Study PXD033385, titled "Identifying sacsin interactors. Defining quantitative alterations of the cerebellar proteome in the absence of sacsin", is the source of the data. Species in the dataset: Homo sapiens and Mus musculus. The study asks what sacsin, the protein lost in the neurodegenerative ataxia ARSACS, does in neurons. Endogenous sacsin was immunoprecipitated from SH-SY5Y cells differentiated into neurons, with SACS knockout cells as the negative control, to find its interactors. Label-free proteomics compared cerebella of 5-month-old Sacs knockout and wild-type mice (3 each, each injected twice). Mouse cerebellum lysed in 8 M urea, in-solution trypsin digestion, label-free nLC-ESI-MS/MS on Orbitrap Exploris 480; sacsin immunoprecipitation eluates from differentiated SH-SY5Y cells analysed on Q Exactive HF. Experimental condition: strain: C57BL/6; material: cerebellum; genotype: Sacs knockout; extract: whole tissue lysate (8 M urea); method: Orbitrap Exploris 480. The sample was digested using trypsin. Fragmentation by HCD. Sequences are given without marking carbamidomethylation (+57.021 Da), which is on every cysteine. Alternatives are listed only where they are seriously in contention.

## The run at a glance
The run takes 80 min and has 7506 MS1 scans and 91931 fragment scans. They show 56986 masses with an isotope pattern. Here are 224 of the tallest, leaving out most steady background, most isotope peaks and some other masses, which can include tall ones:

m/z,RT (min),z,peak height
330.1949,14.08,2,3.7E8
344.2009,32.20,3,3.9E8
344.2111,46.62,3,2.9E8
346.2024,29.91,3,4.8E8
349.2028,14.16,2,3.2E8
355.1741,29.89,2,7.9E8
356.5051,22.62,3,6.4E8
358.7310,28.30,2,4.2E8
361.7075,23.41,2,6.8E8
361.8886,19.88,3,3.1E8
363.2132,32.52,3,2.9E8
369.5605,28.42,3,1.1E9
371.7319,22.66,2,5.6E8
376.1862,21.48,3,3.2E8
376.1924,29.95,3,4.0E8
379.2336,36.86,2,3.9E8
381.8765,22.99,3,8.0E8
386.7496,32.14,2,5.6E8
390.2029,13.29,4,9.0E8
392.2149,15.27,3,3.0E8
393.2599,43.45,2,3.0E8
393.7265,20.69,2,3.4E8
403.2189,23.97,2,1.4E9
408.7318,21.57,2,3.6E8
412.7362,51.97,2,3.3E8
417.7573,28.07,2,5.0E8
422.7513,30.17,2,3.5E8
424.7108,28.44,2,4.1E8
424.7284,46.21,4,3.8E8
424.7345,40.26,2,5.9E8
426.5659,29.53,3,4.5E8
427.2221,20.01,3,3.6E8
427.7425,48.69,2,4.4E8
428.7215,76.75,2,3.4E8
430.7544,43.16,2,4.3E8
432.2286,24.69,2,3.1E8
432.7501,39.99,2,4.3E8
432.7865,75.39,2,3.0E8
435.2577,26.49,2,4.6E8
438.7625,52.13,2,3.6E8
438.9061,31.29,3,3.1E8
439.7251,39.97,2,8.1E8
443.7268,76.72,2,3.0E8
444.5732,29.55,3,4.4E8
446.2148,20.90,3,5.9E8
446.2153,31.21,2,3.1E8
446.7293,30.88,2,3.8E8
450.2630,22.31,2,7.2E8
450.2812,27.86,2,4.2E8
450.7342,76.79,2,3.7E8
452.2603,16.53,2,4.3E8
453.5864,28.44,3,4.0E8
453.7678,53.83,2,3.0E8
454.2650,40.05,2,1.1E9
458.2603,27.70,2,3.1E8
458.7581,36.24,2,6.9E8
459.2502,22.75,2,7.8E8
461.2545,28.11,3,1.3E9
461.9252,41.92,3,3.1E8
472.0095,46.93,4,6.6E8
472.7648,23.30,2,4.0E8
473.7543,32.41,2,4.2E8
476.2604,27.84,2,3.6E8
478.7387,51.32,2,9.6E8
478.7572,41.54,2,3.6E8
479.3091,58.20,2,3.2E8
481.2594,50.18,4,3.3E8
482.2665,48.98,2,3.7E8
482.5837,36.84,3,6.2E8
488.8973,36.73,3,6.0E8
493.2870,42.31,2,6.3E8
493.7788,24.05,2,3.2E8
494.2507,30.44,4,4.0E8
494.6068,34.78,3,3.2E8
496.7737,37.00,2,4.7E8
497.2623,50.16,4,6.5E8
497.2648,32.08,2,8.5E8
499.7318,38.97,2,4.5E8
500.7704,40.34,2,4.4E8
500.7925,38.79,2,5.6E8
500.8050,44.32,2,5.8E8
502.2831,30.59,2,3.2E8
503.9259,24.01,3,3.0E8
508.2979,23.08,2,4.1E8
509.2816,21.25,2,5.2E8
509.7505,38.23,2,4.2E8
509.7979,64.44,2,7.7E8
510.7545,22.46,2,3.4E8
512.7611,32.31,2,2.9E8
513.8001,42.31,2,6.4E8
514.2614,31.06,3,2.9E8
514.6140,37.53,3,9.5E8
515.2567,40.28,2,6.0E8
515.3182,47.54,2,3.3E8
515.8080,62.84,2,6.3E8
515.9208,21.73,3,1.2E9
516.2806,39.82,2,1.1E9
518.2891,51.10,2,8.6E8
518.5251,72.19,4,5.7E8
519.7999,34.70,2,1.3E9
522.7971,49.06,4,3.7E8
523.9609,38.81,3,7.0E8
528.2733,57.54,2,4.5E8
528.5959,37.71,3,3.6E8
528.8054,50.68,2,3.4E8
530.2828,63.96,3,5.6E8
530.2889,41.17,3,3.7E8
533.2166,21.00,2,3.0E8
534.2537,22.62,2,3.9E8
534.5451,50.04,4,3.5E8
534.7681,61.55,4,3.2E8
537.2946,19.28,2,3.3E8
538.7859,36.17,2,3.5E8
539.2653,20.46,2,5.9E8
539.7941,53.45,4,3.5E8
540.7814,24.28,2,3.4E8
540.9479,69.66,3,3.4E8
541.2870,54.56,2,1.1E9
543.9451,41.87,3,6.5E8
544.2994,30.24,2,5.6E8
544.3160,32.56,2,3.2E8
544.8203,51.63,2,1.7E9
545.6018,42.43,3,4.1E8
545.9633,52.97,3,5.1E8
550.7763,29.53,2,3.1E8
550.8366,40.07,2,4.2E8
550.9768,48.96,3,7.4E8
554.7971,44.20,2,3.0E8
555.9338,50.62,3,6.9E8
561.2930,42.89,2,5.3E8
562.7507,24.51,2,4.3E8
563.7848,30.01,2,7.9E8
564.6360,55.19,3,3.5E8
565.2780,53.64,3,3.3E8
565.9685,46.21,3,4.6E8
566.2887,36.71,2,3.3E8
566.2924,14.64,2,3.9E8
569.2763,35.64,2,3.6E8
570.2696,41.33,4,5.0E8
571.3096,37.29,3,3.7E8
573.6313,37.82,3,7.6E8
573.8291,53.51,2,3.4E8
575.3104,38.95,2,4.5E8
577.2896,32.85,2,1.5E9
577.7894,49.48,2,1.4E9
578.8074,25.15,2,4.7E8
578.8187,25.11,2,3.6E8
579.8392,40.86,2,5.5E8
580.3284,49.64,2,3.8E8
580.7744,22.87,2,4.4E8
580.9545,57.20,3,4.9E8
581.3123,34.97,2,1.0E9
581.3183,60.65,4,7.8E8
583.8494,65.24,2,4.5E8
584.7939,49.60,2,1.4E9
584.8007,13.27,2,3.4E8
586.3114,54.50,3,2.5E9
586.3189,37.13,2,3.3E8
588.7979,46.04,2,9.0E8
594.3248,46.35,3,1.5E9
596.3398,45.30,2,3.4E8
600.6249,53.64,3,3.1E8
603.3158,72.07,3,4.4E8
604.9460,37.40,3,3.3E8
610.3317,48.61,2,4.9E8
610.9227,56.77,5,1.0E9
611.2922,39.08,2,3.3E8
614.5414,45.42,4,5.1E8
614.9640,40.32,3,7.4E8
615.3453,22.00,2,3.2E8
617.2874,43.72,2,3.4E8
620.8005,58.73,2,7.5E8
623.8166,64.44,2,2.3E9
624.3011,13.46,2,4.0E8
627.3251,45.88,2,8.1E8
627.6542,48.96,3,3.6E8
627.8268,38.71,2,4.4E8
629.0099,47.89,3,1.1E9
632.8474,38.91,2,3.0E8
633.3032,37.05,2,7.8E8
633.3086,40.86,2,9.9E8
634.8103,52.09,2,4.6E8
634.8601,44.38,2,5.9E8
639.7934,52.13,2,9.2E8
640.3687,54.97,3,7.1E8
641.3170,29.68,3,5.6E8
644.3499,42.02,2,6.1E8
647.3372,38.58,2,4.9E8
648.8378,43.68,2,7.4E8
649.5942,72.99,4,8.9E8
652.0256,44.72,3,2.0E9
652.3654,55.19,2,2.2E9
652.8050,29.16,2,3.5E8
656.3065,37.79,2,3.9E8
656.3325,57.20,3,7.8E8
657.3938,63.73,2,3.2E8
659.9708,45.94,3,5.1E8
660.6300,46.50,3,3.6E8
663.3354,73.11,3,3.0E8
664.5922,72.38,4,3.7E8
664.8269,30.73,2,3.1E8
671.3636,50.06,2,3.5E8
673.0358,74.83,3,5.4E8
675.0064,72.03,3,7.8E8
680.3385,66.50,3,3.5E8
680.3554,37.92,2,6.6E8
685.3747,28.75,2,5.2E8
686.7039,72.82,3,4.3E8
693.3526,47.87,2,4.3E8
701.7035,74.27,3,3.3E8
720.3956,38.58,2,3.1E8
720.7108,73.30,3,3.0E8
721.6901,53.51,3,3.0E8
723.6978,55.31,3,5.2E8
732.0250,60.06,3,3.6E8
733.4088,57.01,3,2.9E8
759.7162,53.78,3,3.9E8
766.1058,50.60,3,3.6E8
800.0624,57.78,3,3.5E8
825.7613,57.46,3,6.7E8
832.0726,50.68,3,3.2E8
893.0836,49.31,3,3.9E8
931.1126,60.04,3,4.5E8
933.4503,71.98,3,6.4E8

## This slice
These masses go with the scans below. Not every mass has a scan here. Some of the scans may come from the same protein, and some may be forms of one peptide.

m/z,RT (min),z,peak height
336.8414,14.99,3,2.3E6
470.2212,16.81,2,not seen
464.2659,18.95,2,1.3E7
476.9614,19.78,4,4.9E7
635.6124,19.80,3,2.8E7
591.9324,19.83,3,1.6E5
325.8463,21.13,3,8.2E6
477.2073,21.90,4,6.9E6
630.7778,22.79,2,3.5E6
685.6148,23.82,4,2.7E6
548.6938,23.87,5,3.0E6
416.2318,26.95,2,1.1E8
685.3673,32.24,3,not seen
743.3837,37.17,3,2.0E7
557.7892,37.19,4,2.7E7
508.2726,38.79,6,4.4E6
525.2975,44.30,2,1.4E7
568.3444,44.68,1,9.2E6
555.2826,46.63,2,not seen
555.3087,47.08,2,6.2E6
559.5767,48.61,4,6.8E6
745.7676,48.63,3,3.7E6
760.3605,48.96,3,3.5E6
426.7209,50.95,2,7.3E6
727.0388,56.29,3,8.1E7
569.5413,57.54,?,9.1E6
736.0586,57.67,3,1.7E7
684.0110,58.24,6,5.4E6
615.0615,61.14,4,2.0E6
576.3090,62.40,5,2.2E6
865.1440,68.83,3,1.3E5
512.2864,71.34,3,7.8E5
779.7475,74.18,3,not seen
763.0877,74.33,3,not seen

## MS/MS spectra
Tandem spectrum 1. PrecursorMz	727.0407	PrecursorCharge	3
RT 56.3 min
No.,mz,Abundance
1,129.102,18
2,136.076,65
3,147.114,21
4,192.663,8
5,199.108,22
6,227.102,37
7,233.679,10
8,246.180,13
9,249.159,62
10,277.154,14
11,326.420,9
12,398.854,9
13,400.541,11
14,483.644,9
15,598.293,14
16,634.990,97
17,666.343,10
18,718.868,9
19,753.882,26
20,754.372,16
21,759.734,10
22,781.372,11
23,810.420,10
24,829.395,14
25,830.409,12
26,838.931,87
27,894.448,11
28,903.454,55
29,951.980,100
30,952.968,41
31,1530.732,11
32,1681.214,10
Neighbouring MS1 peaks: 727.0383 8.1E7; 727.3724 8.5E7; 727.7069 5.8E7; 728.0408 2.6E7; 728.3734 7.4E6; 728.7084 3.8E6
Assigned peaks:
- 129.102: y1-H2O
- 136.076: immonium Y
- 147.114: y1
- 199.108: internal PE-CO
- 227.102: internal PE
- 246.180: y2
- 249.159: a2
- 277.154: b2
- 634.990: y17^3
- 666.343: y5
- 753.882: y13^2
- 781.372: y6
- 810.420: y14^2
- 830.409: b15-NH3^2
- 838.931: b15^2
- 894.448: b16-H2O^2
- 903.454: b16^2
- 951.980: y17^2
Best match: LYPEGLAQLARADDYEQVK
Estimated confidence: near certain
Other contenders: n/a
Protein: V-type proton ATPase subunit d 1 (Atp6v0d1, P51863)

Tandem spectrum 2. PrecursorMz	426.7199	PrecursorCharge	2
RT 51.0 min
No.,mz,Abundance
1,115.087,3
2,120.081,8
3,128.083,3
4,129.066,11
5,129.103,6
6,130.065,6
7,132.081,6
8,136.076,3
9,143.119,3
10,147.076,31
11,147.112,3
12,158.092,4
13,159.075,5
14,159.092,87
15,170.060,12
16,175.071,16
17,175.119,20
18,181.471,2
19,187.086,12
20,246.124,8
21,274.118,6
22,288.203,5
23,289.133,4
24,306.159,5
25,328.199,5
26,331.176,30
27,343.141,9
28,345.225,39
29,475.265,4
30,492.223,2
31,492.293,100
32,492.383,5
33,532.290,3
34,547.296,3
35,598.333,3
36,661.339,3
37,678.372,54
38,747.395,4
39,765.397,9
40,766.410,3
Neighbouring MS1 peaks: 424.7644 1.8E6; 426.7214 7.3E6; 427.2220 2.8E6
Assigned peaks:
- 120.081: immonium F
- 147.076: a2
- 158.092: y1-NH3
- 159.092: immonium W
- 175.071: b2
- 175.119: y1
- 246.124: internal SW-CO
- 274.118: internal SW
- 288.203: y2
- 328.199: y3-NH3
- 331.176: y5-NH3^2
- 343.141: b3-H2O
- 345.225: y3
- 475.265: y4-NH3
- 492.293: y4
- 661.339: y5-NH3
- 678.372: y5
- 747.395: y6-H2O
- 765.397: y6
Best match: SSWFGLR
Estimated confidence: near certain
Other contenders: n/a
Protein: Rab11 family-interacting protein 5 (Rab11fip5, Q8R361)

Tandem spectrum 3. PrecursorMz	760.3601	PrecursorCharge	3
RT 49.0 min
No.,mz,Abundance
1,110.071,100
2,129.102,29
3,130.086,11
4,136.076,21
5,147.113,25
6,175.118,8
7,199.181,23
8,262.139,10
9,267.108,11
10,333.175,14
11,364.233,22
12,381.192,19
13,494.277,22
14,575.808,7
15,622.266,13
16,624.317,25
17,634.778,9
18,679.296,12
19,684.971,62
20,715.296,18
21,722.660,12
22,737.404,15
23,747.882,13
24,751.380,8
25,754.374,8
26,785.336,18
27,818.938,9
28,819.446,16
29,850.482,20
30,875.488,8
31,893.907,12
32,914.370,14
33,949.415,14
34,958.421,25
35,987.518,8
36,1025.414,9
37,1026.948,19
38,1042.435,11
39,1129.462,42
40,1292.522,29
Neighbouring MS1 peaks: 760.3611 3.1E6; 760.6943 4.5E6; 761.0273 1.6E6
Assigned peaks:
- 110.071: immonium H
- 129.102: y1-H2O
- 130.086: y1-NH3
- 136.076: immonium Y
- 147.113: y1
- 199.181: a2
- 262.139: y2
- 267.108: internal HE
- 333.175: y3
- 364.233: b3
- 494.277: b8^2
- 575.808: b9^2
- 622.266: y6
- 624.317: b5
- 684.971: y17^3
- 715.296: y12^2
- 722.660: y18^3
- 737.404: b6
- 747.882: b12^2
- 785.336: y7
- 850.482: b7
- 893.907: y15^2
- 914.370: y8
- 949.415: y16-H2O^2
- 958.421: y16^2
- 1025.414: y9-NH3
- 1026.948: y17^2
- 1042.435: y9
- 1129.462: y10
- 1292.522: y11
Best match: LLHEMLLHYSQEYSSDADK
Estimated confidence: near certain
Other contenders: n/a
Protein: ADP-ribosylation factor-binding protein GGA3 (Gga3, Q8BMI3)

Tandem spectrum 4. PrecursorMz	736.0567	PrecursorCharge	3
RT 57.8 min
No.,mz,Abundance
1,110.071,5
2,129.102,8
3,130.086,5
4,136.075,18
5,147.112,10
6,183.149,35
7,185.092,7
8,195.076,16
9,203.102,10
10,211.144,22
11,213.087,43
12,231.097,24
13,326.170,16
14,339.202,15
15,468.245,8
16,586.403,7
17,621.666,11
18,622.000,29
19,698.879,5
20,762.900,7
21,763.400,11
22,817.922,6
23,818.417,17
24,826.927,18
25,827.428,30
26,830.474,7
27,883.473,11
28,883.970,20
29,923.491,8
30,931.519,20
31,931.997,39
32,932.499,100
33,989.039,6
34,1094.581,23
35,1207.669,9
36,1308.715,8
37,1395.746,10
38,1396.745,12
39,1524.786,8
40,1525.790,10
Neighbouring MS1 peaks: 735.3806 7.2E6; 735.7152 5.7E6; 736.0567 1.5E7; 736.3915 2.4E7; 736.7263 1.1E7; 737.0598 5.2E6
Assigned peaks:
- 129.102: y1-H2O
- 130.086: y1-NH3
- 136.075: immonium Y
- 147.112: y1
- 183.149: internal IP-CO
- 203.102: a2
- 211.144: internal IP
- 213.087: b2-H2O
- 231.097: b2
- 326.170: b3-H2O
- 339.202: internal PLQ
- 468.245: internal PLQE
- 586.403: y5
- 621.666: y16^3
- 762.900: y13^2
- 763.400: y13^2 isotope
- 817.922: y14-H2O^2
- 818.417: y14-NH3^2
- 826.927: y14^2
- 827.428: y14^2 isotope
- 830.474: y7
- 883.473: y15^2
- 883.970: y15^2 isotope
- 923.491: y16-NH3^2
- 931.519: y8
- 931.997: y16^2
- 1094.581: y9
- 1207.669: y10
- 1308.715: y11
- 1395.746: y12
- 1396.745: y12 isotope
- 1524.786: y13
- 1525.790: y13 isotope
Best match: ETIPLQESTLYTEDRLGLK
Estimated confidence: near certain
Other contenders: n/a
Protein: Palmitoyl-protein thioesterase 1 (Ppt1, O88531)

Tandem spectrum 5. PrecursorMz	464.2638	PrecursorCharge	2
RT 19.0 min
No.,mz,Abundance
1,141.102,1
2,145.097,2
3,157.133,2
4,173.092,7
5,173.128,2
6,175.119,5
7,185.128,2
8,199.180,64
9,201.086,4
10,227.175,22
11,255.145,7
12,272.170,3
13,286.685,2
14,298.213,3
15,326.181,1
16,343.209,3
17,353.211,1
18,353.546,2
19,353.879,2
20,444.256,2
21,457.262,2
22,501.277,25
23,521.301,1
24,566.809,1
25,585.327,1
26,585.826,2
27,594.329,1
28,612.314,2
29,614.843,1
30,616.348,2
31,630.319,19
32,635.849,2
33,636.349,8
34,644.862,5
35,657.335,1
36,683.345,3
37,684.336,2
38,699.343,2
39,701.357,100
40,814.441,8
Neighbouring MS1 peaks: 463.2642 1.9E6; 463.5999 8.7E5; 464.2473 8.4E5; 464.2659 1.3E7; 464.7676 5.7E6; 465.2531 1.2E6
Assigned peaks:
- 145.097: internal TA-CO
- 157.133: internal IA-CO
- 173.092: internal TA
- 175.119: y1
- 185.128: internal IA
- 199.180: a2
- 201.086: internal AE
- 227.175: b2
- 255.145: y2-NH3
- 272.170: y2
- 298.213: b3
- 326.181: y3-NH3
- 343.209: y3
- 444.256: y4
- 501.277: y5
- 585.327: b6
- 612.314: y6-H2O
- 630.319: y6
- 683.345: y7-H2O
- 684.336: y7-NH3
- 701.357: y7
- 814.441: y8
Best match: LIAEGTAPR
Estimated confidence: near certain
Other contenders: n/a
Protein: Cytosolic 10-formyltetrahydrofolate dehydrogenase (Aldh1l1, Q8R0Y6)

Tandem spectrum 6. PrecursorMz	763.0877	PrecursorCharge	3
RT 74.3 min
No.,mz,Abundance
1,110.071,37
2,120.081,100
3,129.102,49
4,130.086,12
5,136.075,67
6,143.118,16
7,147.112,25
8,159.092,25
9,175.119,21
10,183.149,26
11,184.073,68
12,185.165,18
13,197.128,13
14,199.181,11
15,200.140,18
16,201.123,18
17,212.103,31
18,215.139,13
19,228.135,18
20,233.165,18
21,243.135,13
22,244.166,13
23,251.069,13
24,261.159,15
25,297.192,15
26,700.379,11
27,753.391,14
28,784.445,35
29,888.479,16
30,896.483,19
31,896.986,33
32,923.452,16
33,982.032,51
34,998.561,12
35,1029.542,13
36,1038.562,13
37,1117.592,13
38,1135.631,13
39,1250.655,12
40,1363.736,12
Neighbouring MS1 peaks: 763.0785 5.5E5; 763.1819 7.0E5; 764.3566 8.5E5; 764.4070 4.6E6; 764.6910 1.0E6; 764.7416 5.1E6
Assigned peaks:
- 110.071: immonium H
- 136.075: immonium Y
- 175.119: y1
- 212.103: b3
- 784.445: y6
- 888.479: y15-NH3^2
- 896.986: y15^2
- 982.032: y17^2
- 998.561: y8
- 1038.562: y18^2
- 1135.631: y9
- 1250.655: y10
- 1363.736: y11
Best match: GGPLGLMQAVLDHTIPYLHVR
Estimated confidence: toss-up
Other contenders: GGPLGIMQAVLDHTIPYLHVR [toss-up]
The sequence fits with Ile and with Leu.
Protein: Isovaleryl-CoA dehydrogenase, mitochondrial (Ivd, Q9JHI5)

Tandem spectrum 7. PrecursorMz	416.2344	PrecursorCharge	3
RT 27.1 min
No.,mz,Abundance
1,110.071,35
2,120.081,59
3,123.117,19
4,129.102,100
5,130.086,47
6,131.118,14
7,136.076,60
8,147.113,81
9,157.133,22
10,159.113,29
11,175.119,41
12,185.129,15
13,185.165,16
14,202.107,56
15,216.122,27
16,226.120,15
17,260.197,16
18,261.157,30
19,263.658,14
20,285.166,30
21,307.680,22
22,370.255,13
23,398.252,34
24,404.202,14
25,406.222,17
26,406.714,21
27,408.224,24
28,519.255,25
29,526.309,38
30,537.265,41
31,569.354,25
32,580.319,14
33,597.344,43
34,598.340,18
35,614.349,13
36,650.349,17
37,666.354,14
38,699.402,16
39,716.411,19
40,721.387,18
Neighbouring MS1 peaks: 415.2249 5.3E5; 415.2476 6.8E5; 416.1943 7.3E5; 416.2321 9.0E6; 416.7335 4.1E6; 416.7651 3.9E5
Assigned peaks:
- 120.081: immonium F
- 129.102: y1-H2O
- 130.086: y1-NH3
- 147.113: y1
- 157.133: internal AI-CO
- 185.129: internal AI
- 261.157: y2
- 263.658: b4^2
- 285.166: b2
- 370.255: a3
- 398.252: b3
- 408.224: y3
- 519.255: y4-H2O
- 526.309: b4
- 537.265: y4
- 569.354: a5
- 580.319: b5-NH3
- 597.344: b5
- 650.349: y5
- 721.387: y6
Best match: RQLQAIEFNK
Estimated confidence: near certain
Other contenders: n/a
Protein: Signal recognition particle subunit SRP72 (Srp72, F8VQC1)

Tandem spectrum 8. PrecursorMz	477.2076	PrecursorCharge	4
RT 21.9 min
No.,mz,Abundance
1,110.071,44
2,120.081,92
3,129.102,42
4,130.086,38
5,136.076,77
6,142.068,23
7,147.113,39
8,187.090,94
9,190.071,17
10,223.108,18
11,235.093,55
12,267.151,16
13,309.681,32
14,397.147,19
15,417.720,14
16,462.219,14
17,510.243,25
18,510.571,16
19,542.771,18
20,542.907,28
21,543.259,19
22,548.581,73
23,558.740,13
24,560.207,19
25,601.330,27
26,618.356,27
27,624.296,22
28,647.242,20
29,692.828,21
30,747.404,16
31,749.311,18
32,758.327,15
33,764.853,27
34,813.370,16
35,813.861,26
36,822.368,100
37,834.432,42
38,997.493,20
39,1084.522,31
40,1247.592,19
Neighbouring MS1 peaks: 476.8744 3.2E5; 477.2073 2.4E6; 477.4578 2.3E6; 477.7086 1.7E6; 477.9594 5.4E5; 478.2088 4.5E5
Assigned peaks:
- 110.071: immonium H
- 129.102: y1-H2O
- 130.086: y1-NH3
- 136.076: immonium Y
- 147.113: y1
- 235.093: a2
- 309.681: y5^2
- 397.147: internal N(deam)GSH
- 417.720: y7^2
- 462.219: y11^3
- 510.243: y13^3
- 542.771: y9^2
- 548.581: y14^3
- 601.330: y5-NH3
- 618.356: y5
- 624.296: y10^2
- 692.828: y11^2
- 747.404: y6
- 764.853: y13^2
- 813.370: y14-H2O^2
- 813.861: y14-NH3^2
- 822.368: y14^2
- 834.432: y7
- 997.493: y8
- 1084.522: y9
- 1247.592: y10
Best match: MMN(deam)GSHYSYSESRVEK
Estimated confidence: near certain
Other contenders: n/a
Protein: Parkinson disease protein 7 homolog (Park7, Q99LX0)

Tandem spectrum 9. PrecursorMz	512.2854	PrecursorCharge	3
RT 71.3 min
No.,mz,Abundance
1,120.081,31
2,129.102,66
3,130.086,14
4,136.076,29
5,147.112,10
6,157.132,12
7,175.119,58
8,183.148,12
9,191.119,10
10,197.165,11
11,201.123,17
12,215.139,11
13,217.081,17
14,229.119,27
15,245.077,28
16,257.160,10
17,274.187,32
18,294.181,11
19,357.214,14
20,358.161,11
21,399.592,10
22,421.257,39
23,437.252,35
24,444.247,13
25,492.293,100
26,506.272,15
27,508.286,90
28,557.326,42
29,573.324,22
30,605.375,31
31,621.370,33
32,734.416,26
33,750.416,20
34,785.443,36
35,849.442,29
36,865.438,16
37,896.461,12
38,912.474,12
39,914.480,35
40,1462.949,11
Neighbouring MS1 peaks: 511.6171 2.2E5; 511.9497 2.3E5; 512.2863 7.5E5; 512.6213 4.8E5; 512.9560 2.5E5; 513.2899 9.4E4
Assigned peaks: no ion series assigned
Best match: none found

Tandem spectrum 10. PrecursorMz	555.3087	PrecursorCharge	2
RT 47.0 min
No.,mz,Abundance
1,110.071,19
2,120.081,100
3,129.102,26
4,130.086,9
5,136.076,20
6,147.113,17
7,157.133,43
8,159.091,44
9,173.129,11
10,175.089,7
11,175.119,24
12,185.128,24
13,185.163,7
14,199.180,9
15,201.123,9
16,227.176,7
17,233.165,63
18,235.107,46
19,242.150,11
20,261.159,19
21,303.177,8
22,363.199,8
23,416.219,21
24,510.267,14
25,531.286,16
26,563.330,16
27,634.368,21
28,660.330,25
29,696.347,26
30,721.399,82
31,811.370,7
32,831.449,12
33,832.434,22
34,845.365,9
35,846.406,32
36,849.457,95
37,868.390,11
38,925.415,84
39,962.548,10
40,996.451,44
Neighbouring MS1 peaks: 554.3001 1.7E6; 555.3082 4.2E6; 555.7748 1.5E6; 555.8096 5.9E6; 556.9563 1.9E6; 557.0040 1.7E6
Assigned peaks:
- 120.081: immonium F
- 175.119: y1
- 233.165: a2
- 261.159: b2
- 303.177: y2
- 563.330: y4
- 634.368: y5
- 721.399: y6
- 831.449: y7-H2O
- 832.434: y7-NH3
- 849.457: y7
- 962.548: y8
Best match: FLQSAFLQR
Estimated confidence: near certain
Other contenders: n/a
Protein: Phosphatidylinositol 3,4,5-trisphosphate-dependent Rac exchanger 1 protein (Prex1, Q69ZK0)
Another precursor seems to contribute: LAGGDWFTSR [z=2] - b2 185.128, b3 242.150, y3 363.199, y4 510.267, y5 696.347, y6 811.370, y7 868.390, y8 925.415, y9 996.451

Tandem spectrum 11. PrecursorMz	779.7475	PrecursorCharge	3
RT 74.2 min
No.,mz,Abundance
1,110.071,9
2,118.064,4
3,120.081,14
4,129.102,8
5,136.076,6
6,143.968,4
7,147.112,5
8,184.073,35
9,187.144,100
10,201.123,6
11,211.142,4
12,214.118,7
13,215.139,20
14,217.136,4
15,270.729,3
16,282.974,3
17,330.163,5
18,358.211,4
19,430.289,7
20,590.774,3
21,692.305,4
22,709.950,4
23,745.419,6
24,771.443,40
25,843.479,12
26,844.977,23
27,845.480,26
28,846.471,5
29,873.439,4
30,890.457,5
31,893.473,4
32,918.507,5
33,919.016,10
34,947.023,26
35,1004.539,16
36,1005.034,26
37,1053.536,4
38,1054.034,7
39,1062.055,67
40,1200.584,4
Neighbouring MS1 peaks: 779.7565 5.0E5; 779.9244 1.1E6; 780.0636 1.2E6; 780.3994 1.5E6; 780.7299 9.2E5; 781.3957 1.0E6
Assigned peaks:
- 120.081: immonium F
- 187.144: a2
- 215.139: b2
- 330.163: b3
- 358.211: internal PFI
- 430.289: y3
- 771.443: y13^2
- 843.479: y7
- 844.977: y14^2
- 845.480: y14^2 isotope
- 918.507: y15^2
- 919.016: y15^2 isotope
- 947.023: y16^2
- 1004.539: y17^2
- 1005.034: y17^2 isotope
- 1053.536: y18-NH3^2
- 1054.034: y18-NH3^2 isotope
- 1062.055: y18^2
Best match: TLDDGFFPFIILDAINDRVR
Estimated confidence: very likely
Other contenders: n/a
Protein: YLP motif-containing protein 1 (Ylpm1, Q9R0I7)

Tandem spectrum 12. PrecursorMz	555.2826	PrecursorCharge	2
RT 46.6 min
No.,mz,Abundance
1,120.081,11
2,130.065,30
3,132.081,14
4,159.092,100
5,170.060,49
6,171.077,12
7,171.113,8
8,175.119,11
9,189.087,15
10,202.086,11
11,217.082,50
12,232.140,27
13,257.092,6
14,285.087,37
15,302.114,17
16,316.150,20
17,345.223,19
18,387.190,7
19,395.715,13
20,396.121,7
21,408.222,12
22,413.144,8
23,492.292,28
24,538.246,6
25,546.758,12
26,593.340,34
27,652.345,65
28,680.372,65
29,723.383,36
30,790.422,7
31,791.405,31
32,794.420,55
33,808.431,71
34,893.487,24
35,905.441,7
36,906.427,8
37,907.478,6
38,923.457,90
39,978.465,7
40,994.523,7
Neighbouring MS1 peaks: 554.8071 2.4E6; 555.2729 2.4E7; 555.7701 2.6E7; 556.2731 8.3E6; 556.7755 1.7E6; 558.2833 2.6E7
Assigned peaks:
- 120.081: immonium F
- 189.087: a2
- 217.082: b2
- 316.150: b3
- 387.190: b4
- 408.222: y4
- 652.345: y6
- 723.383: y7
- 794.420: y8
- 893.487: y9
Best match: TDVAAPFGGFK
Estimated confidence: near certain
Other contenders: n/a
Protein: Cytosolic 10-formyltetrahydrofolate dehydrogenase (Aldh1l1, Q8R0Y6)
Another precursor seems to contribute: WDQSTFIGR [z=2] - y1 175.119, y2 232.140, b2 302.114, y3 345.223, y4 492.292, y5 593.340, y6 680.372, y7 808.431, y8 923.457

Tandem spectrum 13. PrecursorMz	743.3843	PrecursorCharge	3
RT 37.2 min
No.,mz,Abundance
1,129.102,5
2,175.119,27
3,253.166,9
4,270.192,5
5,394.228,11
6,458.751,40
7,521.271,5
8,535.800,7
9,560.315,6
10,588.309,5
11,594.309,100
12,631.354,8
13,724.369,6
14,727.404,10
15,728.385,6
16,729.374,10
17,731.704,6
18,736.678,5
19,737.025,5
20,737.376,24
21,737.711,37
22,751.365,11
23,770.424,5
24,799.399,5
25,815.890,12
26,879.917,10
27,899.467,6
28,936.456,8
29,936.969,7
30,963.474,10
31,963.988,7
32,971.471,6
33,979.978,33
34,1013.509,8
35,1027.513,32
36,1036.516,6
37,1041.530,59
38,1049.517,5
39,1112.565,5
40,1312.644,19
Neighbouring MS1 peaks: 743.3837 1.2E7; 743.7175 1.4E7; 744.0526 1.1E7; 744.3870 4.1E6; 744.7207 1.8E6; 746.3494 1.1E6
Assigned peaks:
- 175.119: y1
- 253.166: b2-NH3
- 270.192: b2
- 394.228: y7^2
- 458.751: y8^2
- 521.271: b9^2
- 560.315: y5
- 594.309: y11^2
- 631.354: y6
- 727.404: b6
- 737.376: p-H2O^3
- 737.711: p-NH3^3
- 751.365: y14^2
- 770.424: y7-NH3
- 799.399: b14^2
- 815.890: y15^2
- 879.917: y16^2
- 899.467: y8-NH3
- 936.456: y17^2
- 971.471: y18-NH3^2
- 979.978: y18^2
- 1027.513: b19^2
- 1041.530: b9
- 1049.517: y19-NH3^2
- 1112.565: b10
- 1312.644: b12
Best match: IRSLQEQADAAEERAGSLQR
Estimated confidence: near certain
Other contenders: n/a
Protein: Tropomyosin 1, alpha (Tpm1, E9Q455)

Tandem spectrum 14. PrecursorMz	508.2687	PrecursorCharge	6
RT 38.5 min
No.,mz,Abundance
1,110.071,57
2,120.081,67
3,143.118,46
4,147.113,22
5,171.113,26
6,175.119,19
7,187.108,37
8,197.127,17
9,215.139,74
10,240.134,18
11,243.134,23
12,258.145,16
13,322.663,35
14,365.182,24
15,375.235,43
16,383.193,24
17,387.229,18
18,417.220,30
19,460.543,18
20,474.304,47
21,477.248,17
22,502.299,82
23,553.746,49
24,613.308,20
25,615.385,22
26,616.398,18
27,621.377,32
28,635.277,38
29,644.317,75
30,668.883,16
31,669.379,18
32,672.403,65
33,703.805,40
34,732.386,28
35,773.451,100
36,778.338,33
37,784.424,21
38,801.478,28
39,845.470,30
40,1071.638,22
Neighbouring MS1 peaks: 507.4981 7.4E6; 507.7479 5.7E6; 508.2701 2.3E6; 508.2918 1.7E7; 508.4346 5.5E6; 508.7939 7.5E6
Assigned peaks:
- 110.071: immonium H
- 120.081: immonium F
- 175.119: y1
- 375.235: b7^2
- 477.248: y8^2
- 613.308: y11^2
Best match: ISVPPVRNLHQSGFSLSGSQADDHIARR
Estimated confidence: toss-up
Other contenders: n/a
Protein: Dihydropyrimidinase-related protein 4 (Dpysl4, O35098), if the peptide is right

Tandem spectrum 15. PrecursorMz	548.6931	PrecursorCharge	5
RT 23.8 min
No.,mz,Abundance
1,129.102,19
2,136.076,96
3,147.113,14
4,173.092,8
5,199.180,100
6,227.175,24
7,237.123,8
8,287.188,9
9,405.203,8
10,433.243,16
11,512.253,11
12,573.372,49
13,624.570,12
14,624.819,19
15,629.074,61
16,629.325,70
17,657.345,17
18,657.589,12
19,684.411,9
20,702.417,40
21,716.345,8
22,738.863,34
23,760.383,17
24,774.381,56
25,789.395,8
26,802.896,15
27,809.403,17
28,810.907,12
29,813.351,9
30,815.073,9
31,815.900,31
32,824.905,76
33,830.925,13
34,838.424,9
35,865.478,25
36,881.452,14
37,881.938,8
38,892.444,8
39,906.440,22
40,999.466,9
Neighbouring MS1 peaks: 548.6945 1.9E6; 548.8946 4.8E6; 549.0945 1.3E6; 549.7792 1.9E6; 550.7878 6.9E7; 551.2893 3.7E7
Assigned peaks:
- 129.102: y1-H2O
- 136.076: immonium Y
- 147.113: y1
- 199.180: a2
- 227.175: b2
- 287.188: y5^2
- 433.243: y7^2
- 573.372: y5
- 684.411: y6-H2O
- 702.417: y6
- 789.395: y14^2
- 838.424: y23^3
- 865.478: y7
Best match: LIAEGTAPRRPQPEEGATYEGIQKK
Estimated confidence: very likely
Other contenders: n/a
Protein: Cytosolic 10-formyltetrahydrofolate dehydrogenase (Aldh1l1, Q8R0Y6)

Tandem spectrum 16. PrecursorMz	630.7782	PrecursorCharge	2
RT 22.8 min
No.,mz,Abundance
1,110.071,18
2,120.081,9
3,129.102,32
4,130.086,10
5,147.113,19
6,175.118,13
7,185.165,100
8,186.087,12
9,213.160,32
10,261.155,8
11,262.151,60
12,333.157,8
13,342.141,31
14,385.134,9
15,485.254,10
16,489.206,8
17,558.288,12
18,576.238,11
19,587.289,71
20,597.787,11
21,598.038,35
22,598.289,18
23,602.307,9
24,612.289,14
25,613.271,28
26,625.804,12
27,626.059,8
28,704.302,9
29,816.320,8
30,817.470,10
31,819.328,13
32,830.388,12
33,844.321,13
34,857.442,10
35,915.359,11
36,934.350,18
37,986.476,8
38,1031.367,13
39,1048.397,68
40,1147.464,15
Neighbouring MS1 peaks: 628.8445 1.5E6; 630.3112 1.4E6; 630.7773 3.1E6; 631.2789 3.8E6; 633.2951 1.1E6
Assigned peaks:
- 110.071: immonium H
- 120.081: immonium F
- 185.165: a2
- 213.160: b2
- 342.141: y3
- 489.206: y4
- 576.238: y5
- 704.302: y6
- 819.328: y7
- 934.350: y8
- 1031.367: y9-NH3
- 1048.397: y9
- 1147.464: y10
Best match: IVNDDQSFHAD
Estimated confidence: near certain
Other contenders: n/a
Protein: Dihydropyrimidinase-related protein 4 (Dpysl4, O35098)

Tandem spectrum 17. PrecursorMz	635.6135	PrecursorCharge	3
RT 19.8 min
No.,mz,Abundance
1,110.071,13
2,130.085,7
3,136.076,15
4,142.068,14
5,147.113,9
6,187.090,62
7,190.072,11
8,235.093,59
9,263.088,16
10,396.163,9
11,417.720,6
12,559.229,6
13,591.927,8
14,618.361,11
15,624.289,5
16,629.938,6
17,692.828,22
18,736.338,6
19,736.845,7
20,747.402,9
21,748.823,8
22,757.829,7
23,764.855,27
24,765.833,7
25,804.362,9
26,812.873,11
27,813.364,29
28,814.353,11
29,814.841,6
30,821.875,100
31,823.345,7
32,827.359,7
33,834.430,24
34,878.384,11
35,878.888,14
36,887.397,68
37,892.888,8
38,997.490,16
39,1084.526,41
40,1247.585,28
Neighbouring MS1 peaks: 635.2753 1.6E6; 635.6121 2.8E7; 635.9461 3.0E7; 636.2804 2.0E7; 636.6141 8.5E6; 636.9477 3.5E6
Compared with scan 8, this peptide measures about 0.98 Da lighter. Shared peaks include scan 8's y6, y7, y7^2, y8, y9, y10, y11^2 and y13^2. Moved by the same mass, divided by the ion's charge: that scan's y14^2 to 821.875.
Assigned peaks:
- 110.071: immonium H
- 130.085: y1-NH3
- 136.076: immonium Y
- 147.113: y1
- 235.093: a2
- 263.088: b2
- 396.163: internal NGSH
- 417.720: y7^2
- 618.361: y5
- 629.938: p-NH3^3
- 692.828: y11^2
- 736.338: y12^2
- 736.845: y12^2 isotope
- 747.402: y6
- 764.855: y13^2
- 812.873: y14-H2O^2
- 813.364: y14-NH3^2
- 821.875: y14^2
- 834.430: y7
- 878.384: y15-H2O^2
- 878.888: y15-NH3^2
- 887.397: y15^2
- 997.490: y8
- 1084.526: y9
- 1247.585: y10
Best match: MMNGSHYSYSESRVEK
Estimated confidence: near certain
Other contenders: n/a
Protein: Parkinson disease protein 7 homolog (Park7, Q99LX0)

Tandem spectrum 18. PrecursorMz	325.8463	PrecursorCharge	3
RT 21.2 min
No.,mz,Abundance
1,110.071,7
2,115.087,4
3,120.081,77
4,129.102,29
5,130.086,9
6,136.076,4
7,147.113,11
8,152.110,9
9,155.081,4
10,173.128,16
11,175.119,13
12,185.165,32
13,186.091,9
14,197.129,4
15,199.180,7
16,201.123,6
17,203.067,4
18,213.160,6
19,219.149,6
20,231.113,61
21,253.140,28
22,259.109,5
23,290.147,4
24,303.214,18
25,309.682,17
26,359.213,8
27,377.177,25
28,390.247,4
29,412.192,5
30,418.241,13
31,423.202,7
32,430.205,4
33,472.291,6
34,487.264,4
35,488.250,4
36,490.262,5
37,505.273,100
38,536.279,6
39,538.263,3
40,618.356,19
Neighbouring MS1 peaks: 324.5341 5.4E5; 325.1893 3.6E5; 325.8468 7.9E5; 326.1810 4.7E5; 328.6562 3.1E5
Assigned peaks:
- 175.119: y1
- 253.140: y5^2
- 309.682: y6^2
- 418.241: y4
- 487.264: y5-H2O
- 488.250: y5-NH3
- 505.273: y5
- 618.356: y6
Best match: QASAISVGSR
Estimated confidence: toss-up
Other contenders: n/a
Protein: Tubulin-folding cofactor B (Tbcb, Q9D1E6), if the peptide is right

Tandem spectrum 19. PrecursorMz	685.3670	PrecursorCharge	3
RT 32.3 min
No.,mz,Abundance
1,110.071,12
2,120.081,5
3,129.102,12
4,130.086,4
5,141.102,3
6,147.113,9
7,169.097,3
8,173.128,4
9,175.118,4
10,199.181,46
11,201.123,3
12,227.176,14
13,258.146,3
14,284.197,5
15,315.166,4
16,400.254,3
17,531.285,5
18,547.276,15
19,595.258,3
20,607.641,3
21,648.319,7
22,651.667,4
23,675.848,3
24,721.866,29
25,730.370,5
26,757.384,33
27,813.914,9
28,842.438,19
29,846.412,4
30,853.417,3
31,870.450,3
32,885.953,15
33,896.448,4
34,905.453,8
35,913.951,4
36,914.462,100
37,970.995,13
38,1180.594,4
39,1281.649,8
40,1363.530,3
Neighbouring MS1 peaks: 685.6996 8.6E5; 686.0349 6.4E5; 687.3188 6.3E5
Assigned peaks:
- 129.102: y1-H2O
- 130.086: y1-NH3
- 147.113: y1
- 173.128: internal VT-CO
- 199.181: a2
- 201.123: internal VT
- 227.176: b2
- 258.146: y2-H2O
- 284.197: b3
- 315.166: internal LGSG
- 547.276: y5
- 648.319: y6
- 721.866: y15^2
- 730.370: y7-NH3
- 757.384: y16^2
- 842.438: y18^2
- 885.953: y19^2
- 905.453: y20-H2O^2
- 914.462: y20^2
Best match: LLGSGLAGGSSRGPPVTPSSEK
Estimated confidence: very likely
Other contenders: n/a
Protein: CLIP-associating protein 1 (Clasp1, Q80TV8)

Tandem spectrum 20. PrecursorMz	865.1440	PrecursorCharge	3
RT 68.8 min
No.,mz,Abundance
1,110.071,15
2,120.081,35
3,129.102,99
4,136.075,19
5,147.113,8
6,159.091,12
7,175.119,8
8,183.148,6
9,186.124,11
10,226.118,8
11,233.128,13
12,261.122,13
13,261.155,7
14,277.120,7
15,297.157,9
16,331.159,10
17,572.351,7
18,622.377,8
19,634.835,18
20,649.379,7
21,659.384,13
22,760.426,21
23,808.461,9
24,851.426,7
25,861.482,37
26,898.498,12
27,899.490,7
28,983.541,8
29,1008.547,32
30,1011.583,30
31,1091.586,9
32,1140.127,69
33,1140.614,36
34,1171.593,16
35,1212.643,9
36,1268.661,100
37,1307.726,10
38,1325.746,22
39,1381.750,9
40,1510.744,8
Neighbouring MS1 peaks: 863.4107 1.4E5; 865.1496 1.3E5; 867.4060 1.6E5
Assigned peaks:
- 120.081: immonium F
- 136.075: immonium Y
- 175.119: y1
- 186.124: internal GK
- 233.128: internal PY-CO
- 261.122: internal PY
- 277.120: internal FE
- 297.157: b3-H2O
- 572.351: y5
- 634.835: y11^2
- 659.384: y6
- 760.426: y7
- 808.461: b8
- 861.482: y8
- 1008.547: y9
- 1091.586: y19^2
- 1140.127: y20^2
- 1268.661: y11
- 1307.726: b12-H2O
- 1325.746: b12
- 1381.750: y12
Best match: EGKPPISVKFEIPYFTTSGIQVR
Estimated confidence: very likely
Other contenders: n/a
Protein: AP-1 complex subunit mu-1 (Ap1m1, P35585)

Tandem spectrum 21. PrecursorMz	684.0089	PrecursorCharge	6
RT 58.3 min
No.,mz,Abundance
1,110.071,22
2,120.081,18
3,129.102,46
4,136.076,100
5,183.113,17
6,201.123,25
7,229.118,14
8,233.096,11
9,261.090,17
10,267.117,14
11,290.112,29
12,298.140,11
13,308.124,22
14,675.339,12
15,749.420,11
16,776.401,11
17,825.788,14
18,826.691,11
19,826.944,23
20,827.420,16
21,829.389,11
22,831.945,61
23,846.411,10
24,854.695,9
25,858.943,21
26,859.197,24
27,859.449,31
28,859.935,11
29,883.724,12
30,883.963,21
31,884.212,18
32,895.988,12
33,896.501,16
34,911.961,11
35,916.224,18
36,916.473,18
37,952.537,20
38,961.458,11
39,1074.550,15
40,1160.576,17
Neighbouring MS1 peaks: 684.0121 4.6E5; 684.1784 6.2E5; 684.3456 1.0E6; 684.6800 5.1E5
Assigned peaks:
- 110.071: immonium H
- 129.102: y1-H2O
- 136.076: immonium Y
- 290.112: b3-H2O
- 308.124: b3
- 825.788: y22^3
- 831.945: y15^2
- 895.988: y16^2
- 952.537: y17^2
- 961.458: y8
- 1074.550: y9
Best match: GSYMEVEDNRSQVETEDLILKPGVVHVIDIDRGEEK
Estimated confidence: toss-up
Other contenders: n/a
Protein: Aquaporin-4 (Aqp4, P55088), if the peptide is right

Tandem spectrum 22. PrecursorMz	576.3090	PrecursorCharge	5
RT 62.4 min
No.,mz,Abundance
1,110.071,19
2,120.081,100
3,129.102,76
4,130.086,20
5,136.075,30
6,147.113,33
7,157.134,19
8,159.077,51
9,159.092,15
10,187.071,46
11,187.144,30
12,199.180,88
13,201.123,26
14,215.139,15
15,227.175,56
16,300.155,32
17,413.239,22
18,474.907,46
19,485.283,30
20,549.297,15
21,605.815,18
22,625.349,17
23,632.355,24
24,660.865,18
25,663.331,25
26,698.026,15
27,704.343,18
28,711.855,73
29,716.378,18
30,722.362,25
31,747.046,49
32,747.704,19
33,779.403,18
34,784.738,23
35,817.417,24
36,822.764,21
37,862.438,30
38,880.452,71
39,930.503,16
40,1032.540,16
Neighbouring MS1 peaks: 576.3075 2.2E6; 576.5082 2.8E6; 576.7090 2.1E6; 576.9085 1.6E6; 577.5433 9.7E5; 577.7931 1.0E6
Assigned peaks:
- 110.071: immonium H
- 120.081: immonium F
- 129.102: y1-H2O
- 130.086: y1-NH3
- 147.113: y1
- 159.077: a2
- 187.071: b2
- 199.180: internal II-CO
- 227.175: internal II
- 300.155: b3
- 413.239: b4
- 474.907: y12^3
- 605.815: y10^2
- 663.331: y11^2
- 698.026: y18^3
- 711.855: y12^2
- 747.046: y19^3
- 784.738: y20^3
- 862.438: y7-H2O
- 880.452: y7
Best match: DAIILIFANKQDLPDAMKPHEIQEK
Estimated confidence: very likely
Other contenders: n/a
Protein: ADP-ribosylation factor 6 (Arf6, P62331)

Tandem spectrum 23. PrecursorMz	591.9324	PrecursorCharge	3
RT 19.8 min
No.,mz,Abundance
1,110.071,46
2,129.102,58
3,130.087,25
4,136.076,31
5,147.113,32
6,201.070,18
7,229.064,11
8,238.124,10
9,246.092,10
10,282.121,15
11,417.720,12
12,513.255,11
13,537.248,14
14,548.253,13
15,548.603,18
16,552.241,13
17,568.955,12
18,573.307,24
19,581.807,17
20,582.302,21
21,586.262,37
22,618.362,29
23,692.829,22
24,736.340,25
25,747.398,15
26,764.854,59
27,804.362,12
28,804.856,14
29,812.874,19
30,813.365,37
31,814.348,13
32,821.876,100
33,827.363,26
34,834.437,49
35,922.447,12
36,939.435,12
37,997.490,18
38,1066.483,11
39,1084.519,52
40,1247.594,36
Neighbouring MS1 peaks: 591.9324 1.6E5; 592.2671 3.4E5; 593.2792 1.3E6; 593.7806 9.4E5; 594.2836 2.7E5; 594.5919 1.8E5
Compared with scan 17, the neutral mass is about 131.04 Da lighter. The peaks in common include scan 17's y7^2, y8, y9, y10, y11^2, y12^2, y13^2 and y14^2.
Assigned peaks:
- 110.071: immonium H
- 129.102: y1-H2O
- 130.087: y1-NH3
- 136.076: immonium Y
- 147.113: y1
- 229.064: b2-NH3
- 246.092: b2
- 282.121: internal GSH
- 417.720: y7^2
- 548.253: y14^3
- 586.262: p-NH3^3
- 618.362: y5
- 692.829: y11^2
- 736.340: y12^2
- 747.398: y6
- 764.854: y13^2
- 812.874: y14-H2O^2
- 813.365: y14-NH3^2
- 814.348: b14^2
- 821.876: y14^2
- 834.437: y7
- 997.490: y8
- 1084.519: y9
- 1247.594: y10
Best match: MNGSHYSYSESRVEK
Estimated confidence: near certain
Other contenders: n/a
Protein: Parkinson disease protein 7 homolog (Park7, Q99LX0)

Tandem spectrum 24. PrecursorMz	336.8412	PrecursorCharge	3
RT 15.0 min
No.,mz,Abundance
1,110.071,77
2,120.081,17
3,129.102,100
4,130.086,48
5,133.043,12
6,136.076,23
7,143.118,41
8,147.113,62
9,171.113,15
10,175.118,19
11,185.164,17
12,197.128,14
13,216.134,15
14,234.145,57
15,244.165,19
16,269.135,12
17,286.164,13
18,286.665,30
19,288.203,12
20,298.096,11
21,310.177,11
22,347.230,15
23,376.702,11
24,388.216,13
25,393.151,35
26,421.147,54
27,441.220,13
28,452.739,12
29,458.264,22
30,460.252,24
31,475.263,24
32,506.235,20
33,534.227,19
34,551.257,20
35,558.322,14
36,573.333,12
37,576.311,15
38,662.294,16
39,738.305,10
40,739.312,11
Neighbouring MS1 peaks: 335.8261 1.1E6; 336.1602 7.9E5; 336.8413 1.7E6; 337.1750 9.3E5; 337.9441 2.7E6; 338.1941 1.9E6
Assigned peaks:
- 110.071: immonium H
- 129.102: y1-H2O
- 130.086: y1-NH3
- 147.113: y1
- 216.134: y2-H2O
- 234.145: y2
- 347.230: y3
- 393.151: a4
- 421.147: b4
- 458.264: y4-NH3
- 506.235: a5
- 534.227: b5
- 662.294: b6
Best match: (pyro)-EGDHLQISK
Estimated confidence: likely
Other contenders: n/a
Protein: Palmitoyl-protein thioesterase 1 (Ppt1, O88531), if the peptide is right

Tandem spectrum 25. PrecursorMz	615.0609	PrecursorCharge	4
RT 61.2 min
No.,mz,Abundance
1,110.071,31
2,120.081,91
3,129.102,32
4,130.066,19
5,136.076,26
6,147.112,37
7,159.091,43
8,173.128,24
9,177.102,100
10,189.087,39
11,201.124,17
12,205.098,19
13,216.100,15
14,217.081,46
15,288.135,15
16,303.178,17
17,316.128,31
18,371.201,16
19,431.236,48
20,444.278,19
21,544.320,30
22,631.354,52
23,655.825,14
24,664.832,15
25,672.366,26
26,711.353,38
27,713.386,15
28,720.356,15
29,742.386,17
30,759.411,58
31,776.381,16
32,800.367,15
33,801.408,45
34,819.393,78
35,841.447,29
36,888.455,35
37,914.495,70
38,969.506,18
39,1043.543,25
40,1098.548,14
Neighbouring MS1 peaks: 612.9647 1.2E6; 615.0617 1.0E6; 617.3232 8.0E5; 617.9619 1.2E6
Assigned peaks:
- 189.087: a2
- 217.081: b2
- 303.178: y3
- 371.201: y7-H2O^2
- 431.236: y4
- 544.320: y5
- 631.354: y6
- 655.825: b11-H2O^2
- 664.832: b11^2
- 713.386: b6
- 742.386: y7-NH3
- 759.411: y7
- 776.381: b13-H2O^2
- 841.447: b7
- 888.455: y8
- 969.506: b8
- 1098.548: b9
Best match: SELNRLQQEETQLEQSIQAGR
Estimated confidence: near certain
Other contenders: n/a
Protein: Epidermal growth factor receptor substrate 15-like 1 (Eps15l1, Q60902)

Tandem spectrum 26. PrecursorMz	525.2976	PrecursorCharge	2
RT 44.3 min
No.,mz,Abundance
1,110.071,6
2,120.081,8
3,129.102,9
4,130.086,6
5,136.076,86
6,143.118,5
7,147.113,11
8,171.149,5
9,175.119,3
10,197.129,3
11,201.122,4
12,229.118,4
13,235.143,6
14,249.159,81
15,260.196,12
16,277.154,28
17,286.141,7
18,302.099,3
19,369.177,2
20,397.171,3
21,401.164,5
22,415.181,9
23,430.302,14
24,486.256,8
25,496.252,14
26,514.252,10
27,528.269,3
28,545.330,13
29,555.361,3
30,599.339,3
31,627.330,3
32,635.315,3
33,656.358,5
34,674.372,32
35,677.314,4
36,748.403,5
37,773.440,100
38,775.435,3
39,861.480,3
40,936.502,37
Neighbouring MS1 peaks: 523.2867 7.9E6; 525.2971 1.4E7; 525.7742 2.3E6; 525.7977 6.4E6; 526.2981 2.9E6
Assigned peaks:
- 129.102: y1-H2O
- 130.086: y1-NH3
- 136.076: immonium Y
- 147.113: y1
- 201.122: internal VE-CO
- 229.118: internal VE
- 249.159: a2
- 260.196: y2
- 277.154: b2
- 286.141: internal DGL
- 302.099: internal EDG
- 401.164: internal VEDG
- 415.181: internal EDGL
- 430.302: y4
- 545.330: y5
- 656.358: y6-H2O
- 674.372: y6
- 677.314: b6
- 773.440: y7
- 936.502: y8
Best match: LYVEDGLIK
Estimated confidence: near certain
Other contenders: n/a
Protein: Dihydropyrimidinase-related protein 4 (Dpysl4, O35098)

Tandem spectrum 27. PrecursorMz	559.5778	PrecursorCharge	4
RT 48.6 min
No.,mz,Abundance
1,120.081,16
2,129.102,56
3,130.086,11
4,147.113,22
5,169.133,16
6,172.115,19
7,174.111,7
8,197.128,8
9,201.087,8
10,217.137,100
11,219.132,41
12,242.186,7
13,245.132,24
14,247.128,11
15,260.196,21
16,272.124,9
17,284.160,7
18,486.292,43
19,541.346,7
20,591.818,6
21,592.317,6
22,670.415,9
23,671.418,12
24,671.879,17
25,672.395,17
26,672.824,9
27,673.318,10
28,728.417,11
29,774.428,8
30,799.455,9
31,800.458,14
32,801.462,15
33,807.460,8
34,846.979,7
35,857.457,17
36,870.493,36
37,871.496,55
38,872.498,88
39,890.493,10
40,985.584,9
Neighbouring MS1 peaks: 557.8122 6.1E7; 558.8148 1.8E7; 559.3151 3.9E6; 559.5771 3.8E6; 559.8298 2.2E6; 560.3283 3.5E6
Assigned peaks:
- 129.102: y1-H2O
- 130.086: y1-NH3
- 147.113: y1
- 242.186: b2
- 260.196: y2
- 671.879: y12^2
- 728.417: y13^2
- 807.460: y15^2
- 846.979: y16-H2O^2
- 890.493: y17-H2O^2
Best match: LKPVSPGTITCPLRTPGSLLK
Estimated confidence: very likely
Other contenders: n/a
Protein: APC membrane recruitment protein 2 (Amer2, Q8CCJ4)

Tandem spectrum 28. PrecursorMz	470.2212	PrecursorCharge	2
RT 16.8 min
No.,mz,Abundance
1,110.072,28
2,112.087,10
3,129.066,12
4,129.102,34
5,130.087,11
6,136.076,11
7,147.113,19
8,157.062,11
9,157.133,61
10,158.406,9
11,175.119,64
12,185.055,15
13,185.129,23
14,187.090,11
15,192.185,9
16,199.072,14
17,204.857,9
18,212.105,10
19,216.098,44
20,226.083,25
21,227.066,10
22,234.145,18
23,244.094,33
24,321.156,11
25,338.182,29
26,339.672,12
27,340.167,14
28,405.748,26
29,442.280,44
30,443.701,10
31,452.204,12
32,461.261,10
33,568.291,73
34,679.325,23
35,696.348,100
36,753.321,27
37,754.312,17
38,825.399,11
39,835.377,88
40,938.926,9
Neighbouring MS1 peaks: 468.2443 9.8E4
Assigned peaks:
- 112.087: immonium R-NH3
- 136.076: immonium Y
- 175.119: y1
- 216.098: a2
- 226.083: b2-H2O
- 227.066: b2-NH3
- 244.094: b2
- 321.156: y2-NH3
- 338.182: y2
- 340.167: y5-NH3^2
- 452.204: y3-NH3
- 568.291: y4
- 679.325: y5-NH3
- 696.348: y5
- 825.399: y6
Best match: NEQVMYR
Estimated confidence: very likely
Other contenders: n/a
Protein: Phosphatidylinositol 3,4,5-trisphosphate-dependent Rac exchanger 1 protein (Prex1, Q69ZK0)

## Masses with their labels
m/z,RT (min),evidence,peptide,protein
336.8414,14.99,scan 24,(pyro)-EGDHLQISK (uncertain),"Ppt1, if the peptide is right"
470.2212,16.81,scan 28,NEQVMYR,Prex1
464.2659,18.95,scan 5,LIAEGTAPR,Aldh1l1
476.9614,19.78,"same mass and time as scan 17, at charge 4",MMNGSHYSYSESRVEK,Park7
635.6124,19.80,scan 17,MMNGSHYSYSESRVEK,Park7
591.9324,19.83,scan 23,MNGSHYSYSESRVEK,Park7
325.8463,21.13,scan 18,QASAISVGSR (uncertain),"Tbcb, if the peptide is right"
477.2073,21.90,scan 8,MMN(deam)GSHYSYSESRVEK,Park7
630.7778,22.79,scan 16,IVNDDQSFHAD,Dpysl4
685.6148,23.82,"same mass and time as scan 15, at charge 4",LIAEGTAPRRPQPEEGATYEGIQKK,Aldh1l1
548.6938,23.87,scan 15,LIAEGTAPRRPQPEEGATYEGIQKK,Aldh1l1
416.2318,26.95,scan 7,RQLQAIEFNK,Srp72
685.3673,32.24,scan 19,LLGSGLAGGSSRGPPVTPSSEK,Clasp1
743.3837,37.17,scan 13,IRSLQEQADAAEERAGSLQR,Tpm1
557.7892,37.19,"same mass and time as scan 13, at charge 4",IRSLQEQADAAEERAGSLQR,Tpm1
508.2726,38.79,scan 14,ISVPPVRNLHQSGFSLSGSQADDHIARR (uncertain),"Dpysl4, if the peptide is right"
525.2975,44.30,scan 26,LYVEDGLIK,Dpysl4
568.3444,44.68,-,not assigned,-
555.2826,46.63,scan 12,TDVAAPFGGFK,Aldh1l1
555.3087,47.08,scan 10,FLQSAFLQR,Prex1
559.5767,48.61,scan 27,LKPVSPGTITCPLRTPGSLLK,Amer2
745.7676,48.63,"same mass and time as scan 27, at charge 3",LKPVSPGTITCPLRTPGSLLK,Amer2
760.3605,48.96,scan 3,LLHEMLLHYSQEYSSDADK,Gga3
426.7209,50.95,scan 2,SSWFGLR,Rab11fip5
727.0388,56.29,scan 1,LYPEGLAQLARADDYEQVK,Atp6v0d1
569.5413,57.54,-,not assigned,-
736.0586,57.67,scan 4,ETIPLQESTLYTEDRLGLK,Ppt1
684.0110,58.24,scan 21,GSYMEVEDNRSQVETEDLILKPGVVHVIDIDRGEEK (uncertain),"Aqp4, if the peptide is right"
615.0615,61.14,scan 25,SELNRLQQEETQLEQSIQAGR,Eps15l1
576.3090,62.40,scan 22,DAIILIFANKQDLPDAMKPHEIQEK,Arf6
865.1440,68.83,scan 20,EGKPPISVKFEIPYFTTSGIQVR,Ap1m1
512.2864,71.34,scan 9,not assigned,-
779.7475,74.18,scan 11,TLDDGFFPFIILDAINDRVR,Ylpm1
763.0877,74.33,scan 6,GGPLGLMQAVLDHTIPYLHVR (I or L uncertain),Ivd

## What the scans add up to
- Scans 5, 12 and 15: 3 peptides of Cytosolic 10-formyltetrahydrofolate dehydrogenase (Aldh1l1, Q8R0Y6). These scans cover residues 182-206 and 866-876 of its 902 residues.
- Scans 8, 17 and 23: 2 peptides of Parkinson disease protein 7 homolog (Park7, Q99LX0). These scans cover residues 133-148 of its 189 residues.
- Scans 10 and 28: 2 peptides of Phosphatidylinositol 3,4,5-trisphosphate-dependent Rac exchanger 1 protein (Prex1, Q69ZK0). These scans cover residues 65-73 and 482-488 of its 1650 residues.
- Scans 16 and 26: 2 peptides of Dihydropyrimidinase-related protein 4 (Dpysl4, O35098). These scans cover residues 24-43 of its 572 residues. Scan 14 may belong here too.